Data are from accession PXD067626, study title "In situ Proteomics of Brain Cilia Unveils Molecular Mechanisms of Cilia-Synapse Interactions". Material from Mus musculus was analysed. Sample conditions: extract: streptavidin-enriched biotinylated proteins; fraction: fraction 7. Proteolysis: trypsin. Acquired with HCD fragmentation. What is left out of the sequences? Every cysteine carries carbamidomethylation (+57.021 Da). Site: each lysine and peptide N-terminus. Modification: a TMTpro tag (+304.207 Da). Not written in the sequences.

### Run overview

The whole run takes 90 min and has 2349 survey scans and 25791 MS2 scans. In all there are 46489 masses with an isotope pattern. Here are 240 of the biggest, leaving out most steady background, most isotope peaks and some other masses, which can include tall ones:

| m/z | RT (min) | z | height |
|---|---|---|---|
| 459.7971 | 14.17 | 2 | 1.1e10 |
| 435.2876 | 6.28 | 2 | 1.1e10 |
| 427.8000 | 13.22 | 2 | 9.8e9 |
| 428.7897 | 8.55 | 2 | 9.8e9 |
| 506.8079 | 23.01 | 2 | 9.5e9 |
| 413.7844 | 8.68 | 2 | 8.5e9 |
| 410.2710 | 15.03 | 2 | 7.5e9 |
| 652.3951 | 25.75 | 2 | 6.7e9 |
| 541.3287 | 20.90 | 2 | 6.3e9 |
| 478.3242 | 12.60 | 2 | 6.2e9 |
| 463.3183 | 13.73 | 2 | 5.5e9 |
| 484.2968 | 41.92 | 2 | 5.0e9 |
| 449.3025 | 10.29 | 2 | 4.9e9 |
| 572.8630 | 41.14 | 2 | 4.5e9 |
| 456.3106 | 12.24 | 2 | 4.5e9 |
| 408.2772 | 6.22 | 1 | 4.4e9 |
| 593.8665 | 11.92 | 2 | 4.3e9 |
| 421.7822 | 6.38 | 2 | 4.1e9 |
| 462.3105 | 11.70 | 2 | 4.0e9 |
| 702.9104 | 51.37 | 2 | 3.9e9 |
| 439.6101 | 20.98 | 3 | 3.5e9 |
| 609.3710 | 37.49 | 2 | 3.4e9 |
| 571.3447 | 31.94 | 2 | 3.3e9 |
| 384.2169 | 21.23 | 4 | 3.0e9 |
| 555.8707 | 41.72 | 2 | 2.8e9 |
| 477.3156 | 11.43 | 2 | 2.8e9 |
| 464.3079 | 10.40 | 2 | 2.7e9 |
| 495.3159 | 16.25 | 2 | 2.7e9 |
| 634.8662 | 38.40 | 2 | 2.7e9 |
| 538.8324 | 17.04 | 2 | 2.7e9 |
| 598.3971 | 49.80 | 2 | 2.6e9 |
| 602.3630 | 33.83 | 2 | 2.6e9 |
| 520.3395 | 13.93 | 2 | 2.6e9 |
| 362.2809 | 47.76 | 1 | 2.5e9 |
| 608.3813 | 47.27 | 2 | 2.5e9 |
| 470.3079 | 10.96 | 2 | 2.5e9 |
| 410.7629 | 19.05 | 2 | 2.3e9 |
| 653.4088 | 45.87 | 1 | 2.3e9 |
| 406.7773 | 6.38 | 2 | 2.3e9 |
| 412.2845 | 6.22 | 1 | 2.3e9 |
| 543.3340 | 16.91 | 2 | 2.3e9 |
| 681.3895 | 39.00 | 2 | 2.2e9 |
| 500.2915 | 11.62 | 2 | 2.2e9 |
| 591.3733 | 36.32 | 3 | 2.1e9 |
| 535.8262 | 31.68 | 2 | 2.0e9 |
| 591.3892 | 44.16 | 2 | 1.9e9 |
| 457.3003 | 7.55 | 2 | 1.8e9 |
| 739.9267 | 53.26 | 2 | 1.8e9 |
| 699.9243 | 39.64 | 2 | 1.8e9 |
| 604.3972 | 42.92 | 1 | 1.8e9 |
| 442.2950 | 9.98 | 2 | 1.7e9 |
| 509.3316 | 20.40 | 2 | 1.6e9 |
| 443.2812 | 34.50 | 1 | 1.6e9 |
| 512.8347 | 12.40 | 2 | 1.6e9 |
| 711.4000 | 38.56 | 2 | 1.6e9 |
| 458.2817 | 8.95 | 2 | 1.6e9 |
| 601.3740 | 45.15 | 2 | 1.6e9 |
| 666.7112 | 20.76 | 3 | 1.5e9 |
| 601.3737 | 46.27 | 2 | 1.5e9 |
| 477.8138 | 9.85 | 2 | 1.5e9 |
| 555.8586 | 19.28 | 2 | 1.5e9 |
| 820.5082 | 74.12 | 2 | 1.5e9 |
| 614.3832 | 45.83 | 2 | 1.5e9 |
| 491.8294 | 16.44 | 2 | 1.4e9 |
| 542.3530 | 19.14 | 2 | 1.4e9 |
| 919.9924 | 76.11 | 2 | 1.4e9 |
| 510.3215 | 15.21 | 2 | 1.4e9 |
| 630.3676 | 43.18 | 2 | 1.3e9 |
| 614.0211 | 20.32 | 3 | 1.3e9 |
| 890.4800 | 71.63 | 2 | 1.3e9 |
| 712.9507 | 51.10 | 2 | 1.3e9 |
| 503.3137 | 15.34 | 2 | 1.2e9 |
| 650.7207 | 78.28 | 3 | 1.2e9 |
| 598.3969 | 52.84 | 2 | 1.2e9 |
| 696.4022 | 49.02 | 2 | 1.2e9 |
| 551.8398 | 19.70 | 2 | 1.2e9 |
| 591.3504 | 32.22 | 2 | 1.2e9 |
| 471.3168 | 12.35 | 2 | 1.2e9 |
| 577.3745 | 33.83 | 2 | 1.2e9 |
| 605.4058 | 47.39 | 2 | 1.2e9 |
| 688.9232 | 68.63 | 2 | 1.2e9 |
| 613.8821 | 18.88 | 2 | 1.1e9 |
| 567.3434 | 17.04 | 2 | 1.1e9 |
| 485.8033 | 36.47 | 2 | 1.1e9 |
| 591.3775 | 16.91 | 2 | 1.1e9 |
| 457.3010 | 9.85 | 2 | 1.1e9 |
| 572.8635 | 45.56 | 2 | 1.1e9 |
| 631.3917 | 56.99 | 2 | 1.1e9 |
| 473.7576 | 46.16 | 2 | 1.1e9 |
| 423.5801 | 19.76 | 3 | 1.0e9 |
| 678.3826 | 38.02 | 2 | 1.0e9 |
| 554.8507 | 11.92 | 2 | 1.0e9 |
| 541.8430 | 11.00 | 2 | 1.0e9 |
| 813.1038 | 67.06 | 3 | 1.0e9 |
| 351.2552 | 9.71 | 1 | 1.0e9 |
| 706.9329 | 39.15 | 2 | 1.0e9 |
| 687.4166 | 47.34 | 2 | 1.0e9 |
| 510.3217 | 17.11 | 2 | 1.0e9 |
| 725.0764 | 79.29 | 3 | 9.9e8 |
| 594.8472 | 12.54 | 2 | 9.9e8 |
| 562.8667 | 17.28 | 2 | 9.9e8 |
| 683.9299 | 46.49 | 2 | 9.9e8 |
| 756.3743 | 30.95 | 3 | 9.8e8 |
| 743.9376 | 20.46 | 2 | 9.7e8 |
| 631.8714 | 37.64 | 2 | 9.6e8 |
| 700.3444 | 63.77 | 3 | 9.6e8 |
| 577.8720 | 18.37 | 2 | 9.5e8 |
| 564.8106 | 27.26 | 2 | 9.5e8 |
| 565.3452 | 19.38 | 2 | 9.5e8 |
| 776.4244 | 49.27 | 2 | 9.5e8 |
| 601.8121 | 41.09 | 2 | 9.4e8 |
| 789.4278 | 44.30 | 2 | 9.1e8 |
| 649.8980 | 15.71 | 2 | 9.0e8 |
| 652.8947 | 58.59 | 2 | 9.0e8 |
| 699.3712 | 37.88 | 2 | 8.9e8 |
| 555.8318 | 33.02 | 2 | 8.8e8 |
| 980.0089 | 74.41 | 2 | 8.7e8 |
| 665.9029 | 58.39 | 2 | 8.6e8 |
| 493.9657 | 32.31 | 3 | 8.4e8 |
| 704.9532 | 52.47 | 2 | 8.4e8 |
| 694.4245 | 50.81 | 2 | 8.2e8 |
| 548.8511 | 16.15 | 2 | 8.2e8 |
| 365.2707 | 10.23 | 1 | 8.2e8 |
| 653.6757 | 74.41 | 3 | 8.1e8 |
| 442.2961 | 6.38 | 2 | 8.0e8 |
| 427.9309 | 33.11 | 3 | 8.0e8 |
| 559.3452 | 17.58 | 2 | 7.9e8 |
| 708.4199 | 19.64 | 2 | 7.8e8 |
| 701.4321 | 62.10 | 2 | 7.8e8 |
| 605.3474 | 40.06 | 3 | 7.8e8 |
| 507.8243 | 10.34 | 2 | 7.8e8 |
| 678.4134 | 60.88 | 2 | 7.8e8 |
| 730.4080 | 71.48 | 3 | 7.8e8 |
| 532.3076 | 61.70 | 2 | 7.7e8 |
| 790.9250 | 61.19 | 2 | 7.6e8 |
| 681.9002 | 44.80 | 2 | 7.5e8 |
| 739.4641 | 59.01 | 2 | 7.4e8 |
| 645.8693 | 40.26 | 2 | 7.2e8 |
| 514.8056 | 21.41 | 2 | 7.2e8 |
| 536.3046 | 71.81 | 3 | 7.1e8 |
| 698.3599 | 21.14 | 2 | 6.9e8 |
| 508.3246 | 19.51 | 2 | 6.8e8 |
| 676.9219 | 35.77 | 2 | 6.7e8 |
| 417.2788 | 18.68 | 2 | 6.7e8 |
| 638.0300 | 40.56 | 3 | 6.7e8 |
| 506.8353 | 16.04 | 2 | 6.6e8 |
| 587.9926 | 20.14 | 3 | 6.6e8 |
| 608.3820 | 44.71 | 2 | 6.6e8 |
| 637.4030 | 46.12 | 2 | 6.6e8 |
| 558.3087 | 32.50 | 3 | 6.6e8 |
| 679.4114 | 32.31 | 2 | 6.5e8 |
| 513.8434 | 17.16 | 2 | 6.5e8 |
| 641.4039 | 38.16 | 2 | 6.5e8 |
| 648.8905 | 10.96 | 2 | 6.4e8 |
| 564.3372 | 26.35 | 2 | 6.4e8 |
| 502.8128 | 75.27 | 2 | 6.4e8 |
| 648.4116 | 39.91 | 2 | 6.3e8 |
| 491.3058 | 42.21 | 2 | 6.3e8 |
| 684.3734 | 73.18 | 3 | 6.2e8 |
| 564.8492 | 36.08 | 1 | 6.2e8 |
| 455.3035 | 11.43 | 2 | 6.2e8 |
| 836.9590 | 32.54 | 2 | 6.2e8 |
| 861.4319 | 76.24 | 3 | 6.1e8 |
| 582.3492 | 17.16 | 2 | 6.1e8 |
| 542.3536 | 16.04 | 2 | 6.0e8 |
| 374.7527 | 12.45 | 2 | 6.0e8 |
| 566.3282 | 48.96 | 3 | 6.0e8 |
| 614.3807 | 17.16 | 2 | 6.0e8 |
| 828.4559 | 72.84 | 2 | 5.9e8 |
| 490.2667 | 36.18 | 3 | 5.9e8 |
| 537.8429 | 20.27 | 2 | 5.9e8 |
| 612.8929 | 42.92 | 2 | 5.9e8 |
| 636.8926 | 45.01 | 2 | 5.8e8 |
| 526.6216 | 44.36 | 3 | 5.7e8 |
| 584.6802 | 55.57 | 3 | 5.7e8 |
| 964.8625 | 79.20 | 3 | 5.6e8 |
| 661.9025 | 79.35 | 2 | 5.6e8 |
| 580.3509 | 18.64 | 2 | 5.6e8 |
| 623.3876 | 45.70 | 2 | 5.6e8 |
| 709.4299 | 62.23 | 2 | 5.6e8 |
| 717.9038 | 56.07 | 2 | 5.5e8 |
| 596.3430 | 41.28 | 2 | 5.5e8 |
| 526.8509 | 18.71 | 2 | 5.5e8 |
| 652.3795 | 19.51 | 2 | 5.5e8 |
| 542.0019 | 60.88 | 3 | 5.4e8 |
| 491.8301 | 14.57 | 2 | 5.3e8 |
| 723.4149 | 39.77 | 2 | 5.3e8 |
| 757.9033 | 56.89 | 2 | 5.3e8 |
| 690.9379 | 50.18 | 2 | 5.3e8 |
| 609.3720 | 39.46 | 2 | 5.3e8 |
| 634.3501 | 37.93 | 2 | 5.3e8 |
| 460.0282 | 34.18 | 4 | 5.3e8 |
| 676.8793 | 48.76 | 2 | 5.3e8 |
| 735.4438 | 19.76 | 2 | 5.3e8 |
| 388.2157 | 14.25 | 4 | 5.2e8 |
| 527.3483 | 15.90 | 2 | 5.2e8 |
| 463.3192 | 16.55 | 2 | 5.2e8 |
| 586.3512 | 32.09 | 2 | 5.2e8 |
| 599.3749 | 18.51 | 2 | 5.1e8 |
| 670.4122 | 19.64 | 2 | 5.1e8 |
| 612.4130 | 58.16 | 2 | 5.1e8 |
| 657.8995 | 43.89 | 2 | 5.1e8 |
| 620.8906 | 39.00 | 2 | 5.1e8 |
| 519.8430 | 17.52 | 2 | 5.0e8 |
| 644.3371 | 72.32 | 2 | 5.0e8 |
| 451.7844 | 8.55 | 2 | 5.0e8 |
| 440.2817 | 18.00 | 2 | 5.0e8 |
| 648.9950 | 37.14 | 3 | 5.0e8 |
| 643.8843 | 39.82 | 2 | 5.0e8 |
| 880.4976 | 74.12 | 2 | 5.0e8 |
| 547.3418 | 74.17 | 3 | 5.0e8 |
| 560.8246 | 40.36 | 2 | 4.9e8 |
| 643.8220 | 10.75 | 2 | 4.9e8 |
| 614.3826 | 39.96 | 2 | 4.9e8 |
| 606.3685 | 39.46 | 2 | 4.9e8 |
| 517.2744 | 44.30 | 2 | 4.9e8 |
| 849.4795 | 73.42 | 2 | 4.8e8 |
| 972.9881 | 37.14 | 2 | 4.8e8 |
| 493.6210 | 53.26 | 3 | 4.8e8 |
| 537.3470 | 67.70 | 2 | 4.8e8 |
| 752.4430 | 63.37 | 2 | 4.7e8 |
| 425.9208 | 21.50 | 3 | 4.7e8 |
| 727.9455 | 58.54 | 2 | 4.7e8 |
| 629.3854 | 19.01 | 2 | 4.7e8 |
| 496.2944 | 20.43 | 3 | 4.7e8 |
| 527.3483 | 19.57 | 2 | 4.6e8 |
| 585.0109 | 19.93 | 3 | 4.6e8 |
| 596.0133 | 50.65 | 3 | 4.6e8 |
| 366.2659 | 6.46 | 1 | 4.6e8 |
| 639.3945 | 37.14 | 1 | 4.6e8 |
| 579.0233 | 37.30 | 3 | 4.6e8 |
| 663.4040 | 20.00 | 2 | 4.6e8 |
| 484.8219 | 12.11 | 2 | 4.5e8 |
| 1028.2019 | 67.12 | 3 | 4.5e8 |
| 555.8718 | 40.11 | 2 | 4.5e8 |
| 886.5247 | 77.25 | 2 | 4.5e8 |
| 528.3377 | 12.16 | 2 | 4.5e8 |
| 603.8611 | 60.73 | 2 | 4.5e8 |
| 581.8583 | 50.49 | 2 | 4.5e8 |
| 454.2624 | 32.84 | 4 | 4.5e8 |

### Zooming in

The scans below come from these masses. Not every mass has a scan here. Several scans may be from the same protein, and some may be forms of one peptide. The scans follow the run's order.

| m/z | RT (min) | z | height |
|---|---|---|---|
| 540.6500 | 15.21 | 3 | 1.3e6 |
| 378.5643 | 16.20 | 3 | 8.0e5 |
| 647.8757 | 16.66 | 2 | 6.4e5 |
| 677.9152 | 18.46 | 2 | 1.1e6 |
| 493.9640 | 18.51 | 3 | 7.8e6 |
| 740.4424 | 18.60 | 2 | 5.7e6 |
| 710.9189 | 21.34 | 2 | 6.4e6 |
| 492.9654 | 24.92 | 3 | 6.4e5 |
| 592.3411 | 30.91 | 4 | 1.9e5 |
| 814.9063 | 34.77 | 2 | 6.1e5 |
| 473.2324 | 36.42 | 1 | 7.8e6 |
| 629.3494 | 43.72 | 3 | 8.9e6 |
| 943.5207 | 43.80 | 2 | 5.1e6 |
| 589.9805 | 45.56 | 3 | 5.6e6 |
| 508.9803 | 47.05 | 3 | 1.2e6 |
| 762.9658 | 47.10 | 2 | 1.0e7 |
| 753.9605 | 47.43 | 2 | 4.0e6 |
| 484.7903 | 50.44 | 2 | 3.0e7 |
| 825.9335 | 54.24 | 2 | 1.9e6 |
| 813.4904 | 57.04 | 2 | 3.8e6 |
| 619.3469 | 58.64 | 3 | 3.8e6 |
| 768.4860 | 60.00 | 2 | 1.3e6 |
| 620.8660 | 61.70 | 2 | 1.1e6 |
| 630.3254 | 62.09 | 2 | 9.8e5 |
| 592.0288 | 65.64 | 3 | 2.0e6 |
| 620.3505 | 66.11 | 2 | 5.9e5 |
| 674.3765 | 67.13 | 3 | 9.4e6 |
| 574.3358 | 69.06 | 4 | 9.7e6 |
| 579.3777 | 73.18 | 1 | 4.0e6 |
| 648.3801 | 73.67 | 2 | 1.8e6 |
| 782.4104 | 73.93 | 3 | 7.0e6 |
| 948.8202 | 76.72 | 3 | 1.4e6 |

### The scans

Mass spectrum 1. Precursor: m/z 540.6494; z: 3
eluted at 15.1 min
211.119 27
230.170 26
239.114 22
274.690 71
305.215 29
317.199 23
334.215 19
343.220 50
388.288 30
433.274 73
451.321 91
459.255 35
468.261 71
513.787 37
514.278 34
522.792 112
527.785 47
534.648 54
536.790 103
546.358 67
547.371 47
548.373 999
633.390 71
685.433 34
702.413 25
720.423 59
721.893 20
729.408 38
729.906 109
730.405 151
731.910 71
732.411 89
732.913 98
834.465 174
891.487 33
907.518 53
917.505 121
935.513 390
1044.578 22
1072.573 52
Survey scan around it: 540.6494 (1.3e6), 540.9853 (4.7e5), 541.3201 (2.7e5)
Peak identities: y1 451.321, y2 548.373, y2(2+) 274.690, y3 685.433, y3(2+) 343.220, b1 433.274, b2 546.358, b3 633.390, b4 720.423, b5 834.465, b6 935.513, b7 1072.573, b7(2+) 536.790, b4-18 702.413, b6-18 917.505, b7-18(2+) 527.785, a6 907.518, a7 1044.578, prec-18(3+) 534.648, int(TH-28) 211.119, int(TH) 239.114, cleaved tag 305.215
Putative IDs:
1. QLSSNTHPK 0.99

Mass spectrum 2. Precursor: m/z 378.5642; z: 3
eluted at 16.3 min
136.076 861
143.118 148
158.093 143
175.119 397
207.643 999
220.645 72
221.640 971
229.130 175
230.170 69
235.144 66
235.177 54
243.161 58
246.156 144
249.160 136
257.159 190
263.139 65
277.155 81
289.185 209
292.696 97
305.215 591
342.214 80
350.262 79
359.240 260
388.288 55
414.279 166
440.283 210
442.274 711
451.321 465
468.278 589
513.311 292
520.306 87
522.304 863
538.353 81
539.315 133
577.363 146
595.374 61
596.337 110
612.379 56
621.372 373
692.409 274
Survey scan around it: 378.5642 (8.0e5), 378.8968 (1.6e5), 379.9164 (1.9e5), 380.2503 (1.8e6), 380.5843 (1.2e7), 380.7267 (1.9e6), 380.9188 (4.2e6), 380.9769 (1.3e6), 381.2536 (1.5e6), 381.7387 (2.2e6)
Peak identities: y1 175.119, y2 246.156, y3 359.240, y4 522.304, y5 621.372, y6 692.409, b1 442.274, b1(2+) 221.640, b2 513.311, b2(2+) 257.159, b3 612.379, y1-17 158.093, y2-17 229.130, y3-17 342.214, a1 414.279, int(VY-28) 235.144, int(YL-28) 249.160, int(VY) 263.139, int(YL) 277.155, imm Y 136.076, cleaved tag 305.215
Putative IDs:
1. HAVYLAR 0.99

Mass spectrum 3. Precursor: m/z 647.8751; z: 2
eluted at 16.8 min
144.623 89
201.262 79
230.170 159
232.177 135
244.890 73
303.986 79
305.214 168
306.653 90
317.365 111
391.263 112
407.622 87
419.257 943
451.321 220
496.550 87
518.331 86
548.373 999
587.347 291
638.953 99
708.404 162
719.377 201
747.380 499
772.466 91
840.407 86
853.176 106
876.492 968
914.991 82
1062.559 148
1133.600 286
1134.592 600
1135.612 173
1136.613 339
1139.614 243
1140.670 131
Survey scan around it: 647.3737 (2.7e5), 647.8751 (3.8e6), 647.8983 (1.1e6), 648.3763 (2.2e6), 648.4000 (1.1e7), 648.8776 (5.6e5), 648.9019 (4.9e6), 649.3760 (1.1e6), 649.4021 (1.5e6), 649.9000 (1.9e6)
Peak identities: nothing assigned
Putative IDs: no peptide assigned

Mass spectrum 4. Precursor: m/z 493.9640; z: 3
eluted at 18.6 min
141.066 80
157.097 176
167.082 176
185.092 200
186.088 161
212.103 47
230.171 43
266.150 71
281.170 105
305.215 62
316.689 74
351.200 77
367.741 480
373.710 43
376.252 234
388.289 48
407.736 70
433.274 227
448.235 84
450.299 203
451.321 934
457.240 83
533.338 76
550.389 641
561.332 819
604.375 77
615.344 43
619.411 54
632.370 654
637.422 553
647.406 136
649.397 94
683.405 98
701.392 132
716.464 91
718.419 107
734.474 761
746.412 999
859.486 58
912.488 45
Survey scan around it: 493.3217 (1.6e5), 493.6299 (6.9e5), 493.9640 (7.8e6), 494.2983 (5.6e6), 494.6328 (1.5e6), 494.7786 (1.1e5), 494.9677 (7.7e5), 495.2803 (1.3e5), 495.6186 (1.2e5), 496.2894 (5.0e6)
Peak identities: y1 451.321, y2 550.389, y3 637.422, y4 734.474, y4(2+) 367.741, b1 376.252, b2 433.274, b3 561.332, b4 632.370, b5 746.412, y3-18 619.411, y4-18 716.464, b4-17 615.344, b7-18 912.488, a3 533.338, a4 604.375, a5 718.419, int(PS-28) 157.097, int(PS-18) 167.082, int(PS) 185.092, int(GQ) 186.088, int(NP) 212.103, cleaved tag 305.215
Putative IDs:
1. AGQANPSVK 0.99

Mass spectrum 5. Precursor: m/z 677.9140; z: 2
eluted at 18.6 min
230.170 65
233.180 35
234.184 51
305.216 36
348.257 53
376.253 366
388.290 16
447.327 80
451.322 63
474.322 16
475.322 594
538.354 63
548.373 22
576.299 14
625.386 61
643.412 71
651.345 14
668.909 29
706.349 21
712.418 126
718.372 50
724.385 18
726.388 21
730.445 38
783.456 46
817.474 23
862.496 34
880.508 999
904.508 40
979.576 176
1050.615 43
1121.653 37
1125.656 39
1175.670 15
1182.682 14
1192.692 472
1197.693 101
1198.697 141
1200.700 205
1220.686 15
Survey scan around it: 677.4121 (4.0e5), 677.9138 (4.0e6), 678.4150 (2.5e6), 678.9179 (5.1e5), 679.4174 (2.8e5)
Peak identities: y1 451.322, y2 538.354, y3 625.386, y4 712.418, y5 783.456, y6 880.508, y7 979.576, b1 376.253, b2 475.322, b4 643.412, b5 730.445, b6 817.474, b7 904.508, y6-18 862.496, a1 348.257, a2 447.327, prec-18(2+) 668.909, cleaved tag 305.216
Putative IDs:
1. AVPASSSK 0.99

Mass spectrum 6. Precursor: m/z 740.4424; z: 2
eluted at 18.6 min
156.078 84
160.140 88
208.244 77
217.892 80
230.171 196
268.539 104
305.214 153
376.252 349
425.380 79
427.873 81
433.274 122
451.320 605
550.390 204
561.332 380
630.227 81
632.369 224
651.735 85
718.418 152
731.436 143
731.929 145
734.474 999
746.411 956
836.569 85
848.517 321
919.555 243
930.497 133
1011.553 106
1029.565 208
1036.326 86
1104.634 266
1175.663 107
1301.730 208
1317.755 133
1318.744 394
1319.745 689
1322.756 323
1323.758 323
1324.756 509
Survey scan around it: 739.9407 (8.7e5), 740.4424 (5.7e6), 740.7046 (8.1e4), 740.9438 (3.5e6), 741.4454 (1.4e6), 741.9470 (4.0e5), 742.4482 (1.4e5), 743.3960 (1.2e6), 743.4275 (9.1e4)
The same neutral mass as scan 4, in a different charge state and at about the same time. The peaks in common include scan 4's b1, b2, b3, b4, b5, y1, y2 and y4.
Peak identities: y1 451.320, y2 550.390, y4 734.474, y5 848.517, y6 919.555, y8 1104.634, b1 376.252, b2 433.274, b3 561.332, b4 632.369, b5 746.411, b7 930.497, b8 1029.565, b8-18 1011.553, a5 718.418, prec-18(2+) 731.436, prec-17(2+) 731.929, cleaved tag 305.214
Putative IDs:
1. AGQANPSVK 0.99

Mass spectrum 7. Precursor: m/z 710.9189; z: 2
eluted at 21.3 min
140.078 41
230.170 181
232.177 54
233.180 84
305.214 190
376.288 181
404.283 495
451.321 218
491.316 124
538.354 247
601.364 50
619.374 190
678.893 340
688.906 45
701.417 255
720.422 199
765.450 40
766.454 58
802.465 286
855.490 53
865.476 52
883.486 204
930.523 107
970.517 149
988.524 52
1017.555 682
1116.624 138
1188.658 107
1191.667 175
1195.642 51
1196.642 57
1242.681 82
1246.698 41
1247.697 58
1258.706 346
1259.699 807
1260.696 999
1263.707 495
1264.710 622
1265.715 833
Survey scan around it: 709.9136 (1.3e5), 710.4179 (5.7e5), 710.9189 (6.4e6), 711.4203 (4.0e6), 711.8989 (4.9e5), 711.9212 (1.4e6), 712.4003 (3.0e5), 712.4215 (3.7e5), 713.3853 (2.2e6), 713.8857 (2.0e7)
Peak identities: y1 451.321, y2 538.354, y3 701.417, y4 802.465, y5 930.523, y6 1017.555, b1 404.283, b2 491.316, b3 619.374, b4 720.422, b5 883.486, b6 970.517, b3-18 601.364, b5-18 865.476, a1 376.288, a5 855.490, cleaved tag 305.214
Putative IDs:
1. VSQTYSK 0.99

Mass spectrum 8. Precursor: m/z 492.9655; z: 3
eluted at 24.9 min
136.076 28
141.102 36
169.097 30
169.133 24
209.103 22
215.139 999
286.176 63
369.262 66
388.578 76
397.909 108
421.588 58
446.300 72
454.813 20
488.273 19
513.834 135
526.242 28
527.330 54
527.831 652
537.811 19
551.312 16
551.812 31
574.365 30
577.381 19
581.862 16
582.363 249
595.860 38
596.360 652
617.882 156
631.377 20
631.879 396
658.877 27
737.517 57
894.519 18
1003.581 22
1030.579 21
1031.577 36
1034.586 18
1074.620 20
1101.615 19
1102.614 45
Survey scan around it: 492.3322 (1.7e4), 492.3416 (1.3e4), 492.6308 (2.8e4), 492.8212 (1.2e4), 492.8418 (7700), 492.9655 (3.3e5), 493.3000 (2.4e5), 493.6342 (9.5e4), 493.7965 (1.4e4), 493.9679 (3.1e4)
Peak identities: y2 215.139, y3 286.176, b1 737.517, b1(2+) 369.262, b3(2+) 446.300, b4(2+) 527.831, b5(2+) 596.360, b6(2+) 631.879, int(AP-28) 141.102, int(AP) 169.097, int(HA) 209.103, int(PGYHA) 526.242, imm Y 136.076
Putative IDs:
1. KPGYHAPV 0.98

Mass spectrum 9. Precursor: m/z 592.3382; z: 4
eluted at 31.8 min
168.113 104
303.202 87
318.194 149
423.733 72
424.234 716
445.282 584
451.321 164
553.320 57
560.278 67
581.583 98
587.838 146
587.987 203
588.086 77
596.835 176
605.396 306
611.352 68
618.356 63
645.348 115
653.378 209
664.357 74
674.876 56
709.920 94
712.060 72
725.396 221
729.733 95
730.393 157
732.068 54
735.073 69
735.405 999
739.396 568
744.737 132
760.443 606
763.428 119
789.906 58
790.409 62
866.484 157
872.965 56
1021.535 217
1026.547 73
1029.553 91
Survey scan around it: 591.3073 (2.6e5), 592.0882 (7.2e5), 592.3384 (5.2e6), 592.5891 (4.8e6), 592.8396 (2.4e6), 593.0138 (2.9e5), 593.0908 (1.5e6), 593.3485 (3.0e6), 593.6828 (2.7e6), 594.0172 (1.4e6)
Peak identities: y1 451.321, y3 605.396, y3(2+) 303.202, y5(2+) 445.282, y7(2+) 553.320, y8(2+) 596.835, y9(2+) 653.378, y10(2+) 709.920, y11(2+) 760.443, y13(2+) 866.484, b3(2+) 318.194, b5(2+) 424.234, b8(2+) 587.838, b10(2+) 674.876, b11(2+) 739.396, b13(3+) 587.987, b3-17 618.356, b11-18(2+) 730.393, b13-17(2+) 872.965, prec-17(4+) 588.086
Putative IDs:
1. SSRPDTLLSSEQRPGK 0.99

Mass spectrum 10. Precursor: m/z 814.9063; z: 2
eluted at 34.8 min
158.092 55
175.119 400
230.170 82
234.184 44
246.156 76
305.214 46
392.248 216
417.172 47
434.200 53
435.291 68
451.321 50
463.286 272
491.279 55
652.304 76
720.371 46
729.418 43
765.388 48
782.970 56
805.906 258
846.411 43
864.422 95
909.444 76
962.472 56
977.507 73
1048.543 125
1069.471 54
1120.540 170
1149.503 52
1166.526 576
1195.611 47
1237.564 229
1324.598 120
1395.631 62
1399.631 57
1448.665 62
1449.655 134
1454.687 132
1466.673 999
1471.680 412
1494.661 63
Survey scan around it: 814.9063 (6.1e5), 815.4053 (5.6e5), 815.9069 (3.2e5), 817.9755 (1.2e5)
Peak identities: y1 175.119, y4 434.200, y6 652.304, y7 765.388, y9 909.444, y10 1069.471, y11 1166.526, y12 1237.564, b1 392.248, b2 463.286, b4 720.371, b6 864.422, b7 977.507, b8 1048.543, b9 1195.611, b12 1454.687, y1-17 158.092, y4-17 417.172, y11-17 1149.503, b6-18 846.411, a2 435.291, prec-18(2+) 805.906, cleaved tag 305.214
Putative IDs:
1. SAPCGSLAFSGDR 0.99

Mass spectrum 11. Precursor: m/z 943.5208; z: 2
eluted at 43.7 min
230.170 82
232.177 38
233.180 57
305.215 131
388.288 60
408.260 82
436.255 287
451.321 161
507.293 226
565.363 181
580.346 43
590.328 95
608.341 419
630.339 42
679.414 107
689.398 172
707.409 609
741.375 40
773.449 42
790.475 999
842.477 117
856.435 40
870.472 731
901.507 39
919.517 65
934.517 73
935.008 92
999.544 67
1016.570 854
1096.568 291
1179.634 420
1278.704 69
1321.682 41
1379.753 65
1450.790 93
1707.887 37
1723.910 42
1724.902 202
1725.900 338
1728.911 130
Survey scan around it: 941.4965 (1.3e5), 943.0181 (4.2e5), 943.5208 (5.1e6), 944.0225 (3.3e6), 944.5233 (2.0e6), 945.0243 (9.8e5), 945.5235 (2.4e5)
Peak identities: y1 451.321, y2 565.363, y4 790.475, y5 919.517, y6 1016.570, y7 1179.634, y8 1278.704, y9 1379.753, y10 1450.790, b1 436.255, b2 507.293, b3 608.341, b4 707.409, b5 870.472, b7 1096.568, b9 1321.682, y4-17 773.449, y5-18 901.507, y6-17 999.544, b4-18 689.398, a1 408.260, a3 580.346, a4 679.414, a5 842.477, prec-18(2+) 934.517, prec-17(2+) 935.008, cleaved tag 305.215
Putative IDs:
1. MATVYPEPQNK 0.99

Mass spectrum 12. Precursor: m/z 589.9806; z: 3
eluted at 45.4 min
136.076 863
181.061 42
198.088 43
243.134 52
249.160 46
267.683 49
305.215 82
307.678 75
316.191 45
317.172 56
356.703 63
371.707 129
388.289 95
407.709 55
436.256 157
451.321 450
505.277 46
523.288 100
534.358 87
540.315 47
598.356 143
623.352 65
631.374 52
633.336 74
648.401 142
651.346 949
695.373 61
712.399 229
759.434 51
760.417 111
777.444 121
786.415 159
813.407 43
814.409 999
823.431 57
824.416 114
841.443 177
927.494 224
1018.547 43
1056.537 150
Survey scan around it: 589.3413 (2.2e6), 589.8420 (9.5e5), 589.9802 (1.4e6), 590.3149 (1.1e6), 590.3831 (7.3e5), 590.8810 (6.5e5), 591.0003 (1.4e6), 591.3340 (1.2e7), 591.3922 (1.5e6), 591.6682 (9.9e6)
Peak identities: y1 451.321, y2 598.356, y3 712.399, y3(2+) 356.703, y4 841.443, b1 436.256, b2 523.288, b3 651.346, b4 814.409, b5 927.494, b6 1056.537, y2-64 534.358, y3-64 648.401, y3-17 695.373, y4-64 777.444, y4-18 823.431, y4-17 824.416, b2-18 505.277, b3-18 633.336, a3 623.352, a4 786.415, int(LE) 243.134, imm Y 136.076, cleaved tag 305.215
Putative IDs:
1. MSQYLENM(+15.99)K 0.99

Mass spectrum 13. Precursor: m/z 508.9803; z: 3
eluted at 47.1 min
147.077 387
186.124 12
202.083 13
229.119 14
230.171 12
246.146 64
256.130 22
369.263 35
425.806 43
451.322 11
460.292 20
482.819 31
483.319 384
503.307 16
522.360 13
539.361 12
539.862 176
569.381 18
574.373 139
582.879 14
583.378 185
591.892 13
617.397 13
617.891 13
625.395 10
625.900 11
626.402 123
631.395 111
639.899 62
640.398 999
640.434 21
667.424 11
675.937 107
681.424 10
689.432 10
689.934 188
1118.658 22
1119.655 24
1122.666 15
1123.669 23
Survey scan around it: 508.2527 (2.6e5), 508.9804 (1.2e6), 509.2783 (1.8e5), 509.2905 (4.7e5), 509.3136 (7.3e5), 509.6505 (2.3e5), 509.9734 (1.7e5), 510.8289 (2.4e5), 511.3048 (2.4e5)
Peak identities: y1 147.077, y2 246.146, b1(2+) 369.263, b2(2+) 425.806, b3(2+) 483.319, b4(2+) 539.862, b5(2+) 583.378, b6(2+) 640.398, b7(2+) 689.934, y2-17 229.119, b5-18(2+) 574.373, b6-18(2+) 631.395, b7-17(2+) 681.424, prec-17(3+) 503.307, int(SN) 202.083
Putative IDs:
1. KLDLSNVQ 0.99

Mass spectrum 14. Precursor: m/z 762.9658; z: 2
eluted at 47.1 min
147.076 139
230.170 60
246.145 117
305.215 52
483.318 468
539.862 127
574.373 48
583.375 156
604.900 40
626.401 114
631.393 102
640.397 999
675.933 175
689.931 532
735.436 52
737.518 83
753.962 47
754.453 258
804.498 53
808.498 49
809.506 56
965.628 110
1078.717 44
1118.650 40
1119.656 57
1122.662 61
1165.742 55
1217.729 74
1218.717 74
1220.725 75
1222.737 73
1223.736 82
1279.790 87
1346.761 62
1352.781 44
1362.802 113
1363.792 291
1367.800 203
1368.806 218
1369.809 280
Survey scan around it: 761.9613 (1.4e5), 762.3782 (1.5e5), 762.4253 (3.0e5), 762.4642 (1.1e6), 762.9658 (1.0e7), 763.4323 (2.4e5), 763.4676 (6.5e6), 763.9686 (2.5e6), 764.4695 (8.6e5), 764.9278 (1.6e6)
The same neutral mass as scan 13, at another charge and at about the same time. Recurring here: that scan's b4(2+), b5(2+), b6(2+), b7(2+), y1 and y2.
Peak identities: y1 147.076, y2 246.145, b1 737.518, b3 965.628, b4 1078.717, b4(2+) 539.862, b5 1165.742, b5(2+) 583.375, b6 1279.790, b6(2+) 640.397, b7(2+) 689.931, b5-18(2+) 574.373, b6-18(2+) 631.393, prec-18(2+) 753.962, prec-17(2+) 754.453, cleaved tag 305.215
Putative IDs:
1. KLDLSNVQ 0.99

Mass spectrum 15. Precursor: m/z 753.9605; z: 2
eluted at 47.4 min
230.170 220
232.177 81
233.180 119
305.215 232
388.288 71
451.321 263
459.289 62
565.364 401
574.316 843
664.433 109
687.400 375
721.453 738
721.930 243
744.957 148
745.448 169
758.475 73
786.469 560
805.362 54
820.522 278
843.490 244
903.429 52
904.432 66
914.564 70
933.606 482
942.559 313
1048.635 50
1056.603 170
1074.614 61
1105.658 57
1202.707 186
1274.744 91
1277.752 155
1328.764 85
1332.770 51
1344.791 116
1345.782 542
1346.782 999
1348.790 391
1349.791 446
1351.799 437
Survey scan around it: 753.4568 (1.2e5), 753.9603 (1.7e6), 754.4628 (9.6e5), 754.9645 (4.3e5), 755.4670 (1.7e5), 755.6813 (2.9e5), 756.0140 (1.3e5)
Peak identities: y1 451.321, y2 565.364, y3 664.433, y4 721.453, y5 820.522, y6 933.606, y7 1048.635, y8 1105.658, b2 459.289, b3 574.316, b4 687.400, b5 786.469, b6 843.490, b7 942.559, b8 1056.603, a5 758.475, a7 914.564, prec-18(2+) 744.957, prec-17(2+) 745.448, cleaved tag 305.215
Putative IDs:
1. PGDLVGVNK 0.99

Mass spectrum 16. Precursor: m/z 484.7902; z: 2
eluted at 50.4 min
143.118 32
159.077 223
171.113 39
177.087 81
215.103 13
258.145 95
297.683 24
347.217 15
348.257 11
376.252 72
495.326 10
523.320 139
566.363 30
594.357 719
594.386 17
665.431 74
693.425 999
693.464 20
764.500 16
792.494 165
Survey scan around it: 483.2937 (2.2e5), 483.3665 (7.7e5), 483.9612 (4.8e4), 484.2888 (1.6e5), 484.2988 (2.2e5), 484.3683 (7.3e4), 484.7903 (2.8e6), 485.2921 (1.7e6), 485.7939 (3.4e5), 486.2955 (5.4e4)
Peak identities: y2 177.087, b1 376.252, b2 523.320, b3 594.357, b4 693.425, b5 792.494, y2-18 159.077, y3-18 258.145, a1 348.257, a2 495.326, a3 566.363, a4 665.431, a5 764.500, int(AV-28) 143.118, int(AV) 171.113
Putative IDs:
1. AFAVVAS 0.98

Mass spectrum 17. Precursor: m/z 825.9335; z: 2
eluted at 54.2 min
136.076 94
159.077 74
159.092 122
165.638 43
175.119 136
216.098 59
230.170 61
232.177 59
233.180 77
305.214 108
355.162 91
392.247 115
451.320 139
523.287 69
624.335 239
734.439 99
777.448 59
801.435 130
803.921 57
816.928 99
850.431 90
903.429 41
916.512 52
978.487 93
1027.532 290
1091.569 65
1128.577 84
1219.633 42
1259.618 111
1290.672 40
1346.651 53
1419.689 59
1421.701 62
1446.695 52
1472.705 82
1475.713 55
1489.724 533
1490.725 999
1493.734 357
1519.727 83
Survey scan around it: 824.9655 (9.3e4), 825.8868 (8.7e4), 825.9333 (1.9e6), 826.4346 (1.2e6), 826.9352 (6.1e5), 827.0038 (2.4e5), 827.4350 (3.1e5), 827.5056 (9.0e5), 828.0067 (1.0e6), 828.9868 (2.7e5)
Peak identities: y1 175.119, y6 801.435, y8 1027.532, y9 1128.577, y10 1259.618, b1 392.247, b2 523.287, b3 624.335, b5 850.431, b6 978.487, b7 1091.569, b8 1219.633, b9 1290.672, prec-18(2+) 816.928, int(PEQ) 355.162, imm W 159.092, cleaved tag 305.214
Putative IDs:
1. SMTPEQLQAWR 0.99

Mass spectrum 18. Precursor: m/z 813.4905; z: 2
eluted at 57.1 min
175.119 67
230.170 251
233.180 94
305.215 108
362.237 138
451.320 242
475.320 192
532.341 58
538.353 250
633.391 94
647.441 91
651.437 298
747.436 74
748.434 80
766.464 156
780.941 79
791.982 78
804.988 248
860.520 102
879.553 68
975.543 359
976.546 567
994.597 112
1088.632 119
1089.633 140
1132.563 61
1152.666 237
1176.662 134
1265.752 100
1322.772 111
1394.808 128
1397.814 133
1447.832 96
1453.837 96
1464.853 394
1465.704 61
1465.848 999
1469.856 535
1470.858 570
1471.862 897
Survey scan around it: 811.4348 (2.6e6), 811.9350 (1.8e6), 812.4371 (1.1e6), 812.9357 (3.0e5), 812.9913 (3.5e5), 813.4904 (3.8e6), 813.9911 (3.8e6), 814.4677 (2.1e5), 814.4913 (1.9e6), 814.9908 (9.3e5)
Peak identities: y1 451.320, y2 538.353, y3 651.437, y4 766.464, y5 879.553, b1 362.237, b2 475.320, b3 532.341, b4 633.391, b6 747.436, b7 860.520, b8 975.543, b9 1088.632, cleaved tag 305.215, b9 13C 1089.633
Putative IDs:
1. GLGTGGLDISK 0.99

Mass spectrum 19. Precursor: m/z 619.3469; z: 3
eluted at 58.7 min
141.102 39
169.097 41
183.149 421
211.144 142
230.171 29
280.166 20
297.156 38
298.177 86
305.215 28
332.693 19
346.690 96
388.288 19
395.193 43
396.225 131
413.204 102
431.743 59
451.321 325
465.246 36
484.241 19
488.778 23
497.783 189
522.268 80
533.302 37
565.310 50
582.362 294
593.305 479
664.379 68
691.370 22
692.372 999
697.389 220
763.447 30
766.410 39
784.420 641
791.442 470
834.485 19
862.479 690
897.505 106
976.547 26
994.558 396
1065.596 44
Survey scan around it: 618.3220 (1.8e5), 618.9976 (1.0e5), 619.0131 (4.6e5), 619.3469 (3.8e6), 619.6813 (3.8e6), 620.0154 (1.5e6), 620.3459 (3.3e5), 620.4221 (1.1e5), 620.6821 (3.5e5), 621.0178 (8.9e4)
Peak identities: y1 451.321, y2 582.362, y3 697.389, y4 784.420, y5 897.505, y6 994.558, y6(2+) 497.783, y7 1065.596, y7(2+) 533.302, b1 465.246, b2 522.268, b3 593.305, b4 692.372, b5 791.442, b6 862.479, y4-18 766.410, y6-18 976.547, y6-18(2+) 488.778, a3 565.310, a4 664.379, a5 763.447, a6 834.485, int(AP-28) 141.102, int(AP) 169.097, int(PI-28) 183.149, int(PI) 211.144, int(PIS-18) 280.166, int(PIS) 298.177, int(PISD) 413.204, cleaved tag 305.215
Putative IDs:
1. CGAVVAPISDMK 0.99

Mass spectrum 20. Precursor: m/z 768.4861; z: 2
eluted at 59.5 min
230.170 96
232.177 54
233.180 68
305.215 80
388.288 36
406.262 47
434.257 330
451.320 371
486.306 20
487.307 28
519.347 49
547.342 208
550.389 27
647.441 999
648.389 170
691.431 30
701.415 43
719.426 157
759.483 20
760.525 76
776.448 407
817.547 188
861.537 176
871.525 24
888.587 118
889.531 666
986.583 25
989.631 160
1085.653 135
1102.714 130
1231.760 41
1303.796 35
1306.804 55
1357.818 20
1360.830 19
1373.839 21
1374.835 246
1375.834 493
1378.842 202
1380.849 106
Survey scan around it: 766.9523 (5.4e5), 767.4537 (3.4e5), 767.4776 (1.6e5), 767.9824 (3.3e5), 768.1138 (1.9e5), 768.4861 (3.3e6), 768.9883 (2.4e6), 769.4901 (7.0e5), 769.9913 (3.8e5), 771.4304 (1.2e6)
Peak identities: y1 451.320, y2 550.389, y3 647.441, y4 760.525, y5 817.547, y6 888.587, y7 989.631, y8 1102.714, b1 434.257, b2 547.342, b3 648.389, b4 719.426, b5 776.448, b6 889.531, b7 986.583, b8 1085.653, b4-18 701.415, b6-18 871.525, a1 406.262, a2 519.347, a4 691.431, a6 861.537, prec-18(2+) 759.483, cleaved tag 305.215
Putative IDs:
1. EITAGLPVK 0.99

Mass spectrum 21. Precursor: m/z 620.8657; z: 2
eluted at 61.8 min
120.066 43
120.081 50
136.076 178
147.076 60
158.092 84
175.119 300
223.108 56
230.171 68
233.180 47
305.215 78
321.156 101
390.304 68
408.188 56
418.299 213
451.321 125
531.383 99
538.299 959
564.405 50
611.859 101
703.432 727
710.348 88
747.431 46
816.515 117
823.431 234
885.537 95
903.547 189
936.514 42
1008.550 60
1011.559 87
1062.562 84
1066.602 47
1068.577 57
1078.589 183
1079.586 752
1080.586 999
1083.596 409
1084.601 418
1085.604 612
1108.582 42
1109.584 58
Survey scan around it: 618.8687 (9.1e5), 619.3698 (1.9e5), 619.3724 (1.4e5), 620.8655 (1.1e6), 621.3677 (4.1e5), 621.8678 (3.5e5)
Peak identities: y1 175.119, y4 538.299, y6 710.348, y7 823.431, b1 418.299, b2 531.383, b4 703.432, b5 816.515, b6 903.547, b7 1066.602, y1-17 158.092, y2-17 321.156, y3-17 408.188, b6-18 885.537, a1 390.304, prec-18(2+) 611.859, imm Y 136.076, cleaved tag 305.215
Putative IDs:
1. ILGDLSYR 0.99

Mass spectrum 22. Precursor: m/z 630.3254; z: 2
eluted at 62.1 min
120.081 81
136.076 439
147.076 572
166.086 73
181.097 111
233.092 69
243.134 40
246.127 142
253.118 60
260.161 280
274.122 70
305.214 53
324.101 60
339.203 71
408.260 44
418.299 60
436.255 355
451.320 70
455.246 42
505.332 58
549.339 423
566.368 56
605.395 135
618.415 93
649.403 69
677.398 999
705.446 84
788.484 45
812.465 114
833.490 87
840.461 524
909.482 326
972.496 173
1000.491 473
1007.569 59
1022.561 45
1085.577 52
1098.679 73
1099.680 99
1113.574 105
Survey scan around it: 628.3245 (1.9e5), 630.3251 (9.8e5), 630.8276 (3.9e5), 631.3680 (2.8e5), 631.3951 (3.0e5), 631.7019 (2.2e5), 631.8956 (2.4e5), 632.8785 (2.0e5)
Peak identities: y1 147.076, y2 260.161, b1 436.255, b2 549.339, b3 677.398, b4 840.461, b5 1000.491, b6 1113.574, y2-17 243.134, a1 408.260, a3 649.403, a4 812.465, a5 972.496, a6 1085.577, int(CL-28) 246.127, int(CL) 274.122, int(YC) 324.101, imm Y 136.076, cleaved tag 305.214
Putative IDs:
1. MLQYCLQ 0.99

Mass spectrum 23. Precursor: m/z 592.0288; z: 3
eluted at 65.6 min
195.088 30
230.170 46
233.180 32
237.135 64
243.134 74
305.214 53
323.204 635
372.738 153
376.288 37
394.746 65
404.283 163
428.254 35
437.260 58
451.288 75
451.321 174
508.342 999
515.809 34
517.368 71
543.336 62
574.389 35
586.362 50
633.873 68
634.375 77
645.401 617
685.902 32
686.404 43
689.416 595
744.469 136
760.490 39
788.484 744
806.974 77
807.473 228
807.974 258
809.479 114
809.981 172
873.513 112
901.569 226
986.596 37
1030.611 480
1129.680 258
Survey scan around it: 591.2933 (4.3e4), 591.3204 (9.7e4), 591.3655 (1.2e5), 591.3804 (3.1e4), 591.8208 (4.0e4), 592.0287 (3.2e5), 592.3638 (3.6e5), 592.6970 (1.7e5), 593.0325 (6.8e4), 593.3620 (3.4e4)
Peak identities: y1 451.321, y2 508.342, y3 645.401, y3(2+) 323.204, y4 744.469, y4(2+) 372.738, y5 873.513, y5(2+) 437.260, y6 986.596, y7(2+) 543.336, y10(2+) 685.902, b1 404.283, b2 517.368, b3 574.389, b4 689.416, b5 788.484, b6 901.569, b7 1030.611, b8 1129.680, b9(2+) 633.873, y5-18(2+) 428.254, a1 376.288, a5 760.490, int(HG) 195.088, int(VH) 237.135, int(IE) 243.134, cleaved tag 305.214, b9(2+) 13C 634.375, y10(2+) 13C 686.404
Putative IDs:
1. VLGDVIEVHGK 0.99

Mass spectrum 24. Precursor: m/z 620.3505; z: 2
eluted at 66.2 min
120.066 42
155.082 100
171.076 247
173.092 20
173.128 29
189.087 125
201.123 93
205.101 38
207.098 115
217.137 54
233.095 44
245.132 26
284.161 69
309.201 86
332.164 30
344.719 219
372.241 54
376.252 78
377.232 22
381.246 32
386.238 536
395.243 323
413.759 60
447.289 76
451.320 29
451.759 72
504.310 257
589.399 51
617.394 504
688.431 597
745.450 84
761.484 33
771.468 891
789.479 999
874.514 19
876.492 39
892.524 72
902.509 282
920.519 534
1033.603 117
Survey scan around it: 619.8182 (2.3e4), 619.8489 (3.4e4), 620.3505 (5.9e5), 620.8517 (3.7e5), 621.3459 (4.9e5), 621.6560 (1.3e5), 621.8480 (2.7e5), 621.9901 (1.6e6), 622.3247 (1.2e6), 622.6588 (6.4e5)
Peak identities: y1 120.066, y2 207.098, b1 376.252, b2 447.289, b3 504.310, b4 617.394, b5 688.431, b6 789.479, b7 920.519, b8 1033.603, y2-18 189.087, b6-18 771.468, b7-18 902.509, a4 589.399, a6 761.484, a7 892.524, int(AT-18) 155.082, int(AT) 173.092, int(IS-28) 173.128, int(IS) 201.123, int(TM-28) 205.101, int(MI-28) 217.137, int(TM) 233.095, int(MI) 245.132, int(MIS) 332.164
Putative IDs:
1. AAGLATMIST 0.99

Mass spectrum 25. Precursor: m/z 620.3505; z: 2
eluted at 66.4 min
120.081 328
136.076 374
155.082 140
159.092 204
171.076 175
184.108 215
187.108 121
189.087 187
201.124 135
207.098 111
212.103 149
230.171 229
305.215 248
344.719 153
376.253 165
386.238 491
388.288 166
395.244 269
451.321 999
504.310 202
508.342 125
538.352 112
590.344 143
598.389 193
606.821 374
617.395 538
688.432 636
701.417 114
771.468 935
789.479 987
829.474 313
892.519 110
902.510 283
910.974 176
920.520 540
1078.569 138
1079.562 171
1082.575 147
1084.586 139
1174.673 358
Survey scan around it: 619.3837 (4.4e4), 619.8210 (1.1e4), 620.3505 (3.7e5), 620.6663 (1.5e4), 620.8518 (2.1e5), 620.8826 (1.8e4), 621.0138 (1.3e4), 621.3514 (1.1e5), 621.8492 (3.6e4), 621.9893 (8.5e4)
Same precursor as scan 24 and at about the same time. Recurring here: scan 24's b1, b3, b4, b5, b6, b7 and y2.
Peak identities: y2 207.098, b1 376.253, b3 504.310, b4 617.395, b5 688.432, b6 789.479, b7 920.520, y2-18 189.087, b6-18 771.468, b7-18 902.510, cleaved tag 305.215
Putative IDs:
1. AAGLATMIST 0.99

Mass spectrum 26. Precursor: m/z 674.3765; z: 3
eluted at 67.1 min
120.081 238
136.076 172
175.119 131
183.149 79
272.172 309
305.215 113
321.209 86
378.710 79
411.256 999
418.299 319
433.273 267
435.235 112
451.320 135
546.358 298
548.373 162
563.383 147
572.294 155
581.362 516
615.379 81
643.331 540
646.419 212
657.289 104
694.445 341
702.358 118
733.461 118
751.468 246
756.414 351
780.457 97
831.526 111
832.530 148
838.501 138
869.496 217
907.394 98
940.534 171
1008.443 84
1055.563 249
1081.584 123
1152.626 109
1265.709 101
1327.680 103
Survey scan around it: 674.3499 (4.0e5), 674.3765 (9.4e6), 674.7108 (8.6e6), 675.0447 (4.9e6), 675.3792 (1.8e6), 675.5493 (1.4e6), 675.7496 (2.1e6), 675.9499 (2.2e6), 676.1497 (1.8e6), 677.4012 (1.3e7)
Peak identities: y1 175.119, y2 272.172, y3 435.235, y4 572.294, y5 643.331, y6 756.414, y6(2+) 378.710, y7 869.496, y8 940.534, y9 1055.563, y12 1327.680, b1 418.299, b2 581.362, b3 694.445, b4 751.468, b5 838.501, b7 1081.584, b8 1152.626, b9 1265.709, b4-18 733.461, imm Y 136.076, cleaved tag 305.215
Putative IDs:
1. IYIGSQDALIAHYPR 0.99

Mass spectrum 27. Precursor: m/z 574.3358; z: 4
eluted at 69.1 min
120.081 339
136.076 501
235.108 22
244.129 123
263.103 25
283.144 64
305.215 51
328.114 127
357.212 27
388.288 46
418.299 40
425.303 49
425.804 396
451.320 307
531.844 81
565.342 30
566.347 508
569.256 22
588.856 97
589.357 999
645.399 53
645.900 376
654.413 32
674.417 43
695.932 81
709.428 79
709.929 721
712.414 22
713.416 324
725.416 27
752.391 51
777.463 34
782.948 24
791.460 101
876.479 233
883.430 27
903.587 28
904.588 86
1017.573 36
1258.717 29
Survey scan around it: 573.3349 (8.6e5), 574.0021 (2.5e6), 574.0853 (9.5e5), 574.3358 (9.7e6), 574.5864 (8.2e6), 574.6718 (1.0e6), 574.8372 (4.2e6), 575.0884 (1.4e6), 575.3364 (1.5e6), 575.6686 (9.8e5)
Peak identities: y1 451.320, y2 566.347, y3 713.416, y3(2+) 357.212, y4 876.479, b1 418.299, b2(2+) 425.804, b4(2+) 531.844, b5(2+) 589.357, b6(2+) 645.900, b7(2+) 709.929, b8(2+) 791.460, b8-17(2+) 782.948, int(FD-28) 235.108, int(FD) 263.103, int(PDD) 328.114, int(PDDIQ) 569.256, imm F 120.081, imm Y 136.076, cleaved tag 305.215
Putative IDs:
1. LKPDDIQYFDK 0.99

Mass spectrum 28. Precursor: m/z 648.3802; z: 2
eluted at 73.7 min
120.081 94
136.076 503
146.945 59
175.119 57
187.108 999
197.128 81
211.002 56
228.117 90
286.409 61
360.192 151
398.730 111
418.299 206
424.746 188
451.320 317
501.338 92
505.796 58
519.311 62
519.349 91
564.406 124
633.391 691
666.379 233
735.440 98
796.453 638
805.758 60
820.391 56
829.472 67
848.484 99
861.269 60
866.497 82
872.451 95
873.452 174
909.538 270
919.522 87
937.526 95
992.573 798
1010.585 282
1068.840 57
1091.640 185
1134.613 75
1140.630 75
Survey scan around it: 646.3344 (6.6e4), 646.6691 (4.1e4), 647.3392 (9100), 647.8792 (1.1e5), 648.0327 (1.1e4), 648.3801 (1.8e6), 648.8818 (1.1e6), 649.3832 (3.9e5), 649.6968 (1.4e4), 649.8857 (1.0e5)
Peak identities: y2 187.108, b1 418.299, b2 519.349, b3 633.391, b4 796.453, b5 909.538, b6 1010.585, b2-18 501.338, b6-18 992.573, b7-18 1091.640, int(VP) 197.128, imm Y 136.076
Putative IDs:
1. ITNYLTVPA 0.99

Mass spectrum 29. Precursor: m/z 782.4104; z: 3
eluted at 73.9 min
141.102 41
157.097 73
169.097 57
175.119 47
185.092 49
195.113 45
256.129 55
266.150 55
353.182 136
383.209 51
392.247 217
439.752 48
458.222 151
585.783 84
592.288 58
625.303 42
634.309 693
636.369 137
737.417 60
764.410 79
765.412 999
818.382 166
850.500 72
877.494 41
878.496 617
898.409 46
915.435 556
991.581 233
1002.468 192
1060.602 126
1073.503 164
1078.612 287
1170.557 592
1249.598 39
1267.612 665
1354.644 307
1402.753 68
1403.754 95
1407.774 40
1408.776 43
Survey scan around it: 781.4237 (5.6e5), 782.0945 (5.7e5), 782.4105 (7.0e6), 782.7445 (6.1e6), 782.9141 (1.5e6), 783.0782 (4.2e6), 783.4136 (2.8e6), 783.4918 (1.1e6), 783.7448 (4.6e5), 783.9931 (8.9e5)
Peak identities: y1 175.119, y5 592.288, y7 818.382, y8 915.435, y8(2+) 458.222, y9 1002.468, y10 1073.503, y11 1170.557, y11(2+) 585.783, y12 1267.612, y12(2+) 634.309, y13 1354.644, b1 392.247, b3 636.369, b4 765.412, b5 878.496, b6 991.581, b7 1078.612, y8-17 898.409, y12-18 1249.598, y12-18(2+) 625.303, b7-18 1060.602, a4 737.417, a5 850.500, int(PA-28) 141.102, int(SP-28) 157.097, int(PA) 169.097, int(SP) 185.092, int(PP) 195.113, int(PAS) 256.129, int(PPA) 266.150, int(SPPA) 353.182
Putative IDs:
1. SPFEIISPPASPPEMTGQR 0.99

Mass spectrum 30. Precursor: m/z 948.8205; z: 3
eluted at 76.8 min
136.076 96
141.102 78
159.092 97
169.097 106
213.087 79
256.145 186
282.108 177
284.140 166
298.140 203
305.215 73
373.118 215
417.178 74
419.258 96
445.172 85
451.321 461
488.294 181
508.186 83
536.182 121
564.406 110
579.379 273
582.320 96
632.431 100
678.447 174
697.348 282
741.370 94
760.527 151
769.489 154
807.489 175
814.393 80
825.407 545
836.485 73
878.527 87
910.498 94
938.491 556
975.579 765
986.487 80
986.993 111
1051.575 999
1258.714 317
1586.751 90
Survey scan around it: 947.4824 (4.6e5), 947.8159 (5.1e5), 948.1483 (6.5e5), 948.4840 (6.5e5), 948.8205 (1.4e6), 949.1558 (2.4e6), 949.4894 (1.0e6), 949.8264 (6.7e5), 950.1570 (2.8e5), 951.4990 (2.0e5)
Peak identities: y1 451.321, y2 579.379, y3 678.447, y4 807.489, y5 878.527, y6 975.579, y6(2+) 488.294, y8 1258.714, b1 419.258, b2 582.320, b3 697.348, b4 825.407, b5 938.491, b6 1051.575, b10 1586.751, a5 910.498, int(PA-28) 141.102, int(PA) 169.097, int(PD) 213.087, int(PW-28) 256.145, int(PW) 284.140, int(PAE) 298.140, int(PDC) 373.118, int(PDCY) 536.182, imm Y 136.076, imm W 159.092, cleaved tag 305.215
Putative IDs:
1. NYDQILPDCYPWPAEVQK 0.99

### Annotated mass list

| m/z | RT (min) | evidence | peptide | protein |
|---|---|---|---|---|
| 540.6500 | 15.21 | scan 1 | QLSSNTHPK | Adcy9 |
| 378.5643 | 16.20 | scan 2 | HAVYLAR | Appbp2 |
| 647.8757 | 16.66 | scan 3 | not assigned | - |
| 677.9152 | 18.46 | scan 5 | AVPASSSK | Map1a |
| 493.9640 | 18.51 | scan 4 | AGQANPSVK | Dpp10 |
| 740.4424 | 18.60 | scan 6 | AGQANPSVK | Dpp10 |
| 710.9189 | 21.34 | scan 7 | VSQTYSK | Adcy9 |
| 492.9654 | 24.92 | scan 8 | KPGYHAPV | Sf3b1 |
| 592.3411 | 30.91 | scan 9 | SSRPDTLLSSEQRPGK | Map1a |
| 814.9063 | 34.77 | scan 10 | SAPCGSLAFSGDR | Map1a |
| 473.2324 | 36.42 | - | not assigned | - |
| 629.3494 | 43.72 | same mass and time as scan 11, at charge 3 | MATVYPEPQNK | Me1 |
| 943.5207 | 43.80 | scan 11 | MATVYPEPQNK | Me1 |
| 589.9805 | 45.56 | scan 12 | MSQYLENM(+15.99)K | Cyb5r3 |
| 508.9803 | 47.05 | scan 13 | KLDLSNVQ | Mapt |
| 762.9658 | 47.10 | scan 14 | KLDLSNVQ | Mapt |
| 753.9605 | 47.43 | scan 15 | PGDLVGVNK | Psmc3 |
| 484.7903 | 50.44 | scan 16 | AFAVVAS | Sf3b1 |
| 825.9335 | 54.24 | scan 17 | SMTPEQLQAWR | Sf3b1 |
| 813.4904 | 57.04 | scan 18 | GLGTGGLDISK | Prrt3 |
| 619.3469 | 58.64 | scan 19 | CGAVVAPISDMK | Dpp10 |
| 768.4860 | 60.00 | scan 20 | EITAGLPVK | Appbp2 |
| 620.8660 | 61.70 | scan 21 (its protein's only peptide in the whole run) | ILGDLSYR | Med17 (rests on one peptide) |
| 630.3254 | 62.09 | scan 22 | MLQYCLQ | Sf3b1 |
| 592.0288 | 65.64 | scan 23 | VLGDVIEVHGK | Cryab |
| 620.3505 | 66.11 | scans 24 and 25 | AAGLATMIST | Sf3b1 |
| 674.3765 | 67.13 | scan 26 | IYIGSQDALIAHYPR | Sf3b1 |
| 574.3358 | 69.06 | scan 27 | LKPDDIQYFDK | Sf3b1 |
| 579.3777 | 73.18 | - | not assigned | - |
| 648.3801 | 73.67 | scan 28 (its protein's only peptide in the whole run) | ITNYLTVPA | Slc9a1 (rests on one peptide) |
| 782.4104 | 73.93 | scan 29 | SPFEIISPPASPPEMTGQR | Map1a |
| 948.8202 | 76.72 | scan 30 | NYDQILPDCYPWPAEVQK | Me1 |

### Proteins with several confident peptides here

- Scans 1 and 7: 2 peptides of Adenylate cyclase type 9 (Adcy9, P51830). These scans cover residues 36-44 and 1046-1052 of its 1353 residues.
- Scans 2 and 20: 2 peptides of Amyloid protein-binding protein 2 (Appbp2, Q9DAX9). These scans cover residues 235-243 and 271-277 of its 585 residues.
- Scans 4, 6 and 19: 2 peptides of Inactive dipeptidyl peptidase 10 (Dpp10, Q6NXK7). These scans cover residues 286-294 and 671-682 of its 797 residues.
- Scans 5, 9, 10 and 29: 4 peptides of Microtubule-associated protein 1A (Map1a, Q9QYR6). These scans cover residues 792-799, 1762-1780, 2162-2174 and 2378-2393 of its 2776 residues.
- Scans 8, 16, 17, 22, 24, 25, 26 and 27: 7 peptides of Splicing factor 3B subunit 1 (Sf3b1, Q99NB9). These scans cover residues 81-88, 377-387, 467-477, 603-612, 631-637, 1246-1252 and 1272-1286 of its 1304 residues.
- Scans 11 and 30: 2 peptides of NADP-dependent malic enzyme (Me1, P06801). These scans cover residues 526-536 and 548-565 of its 572 residues.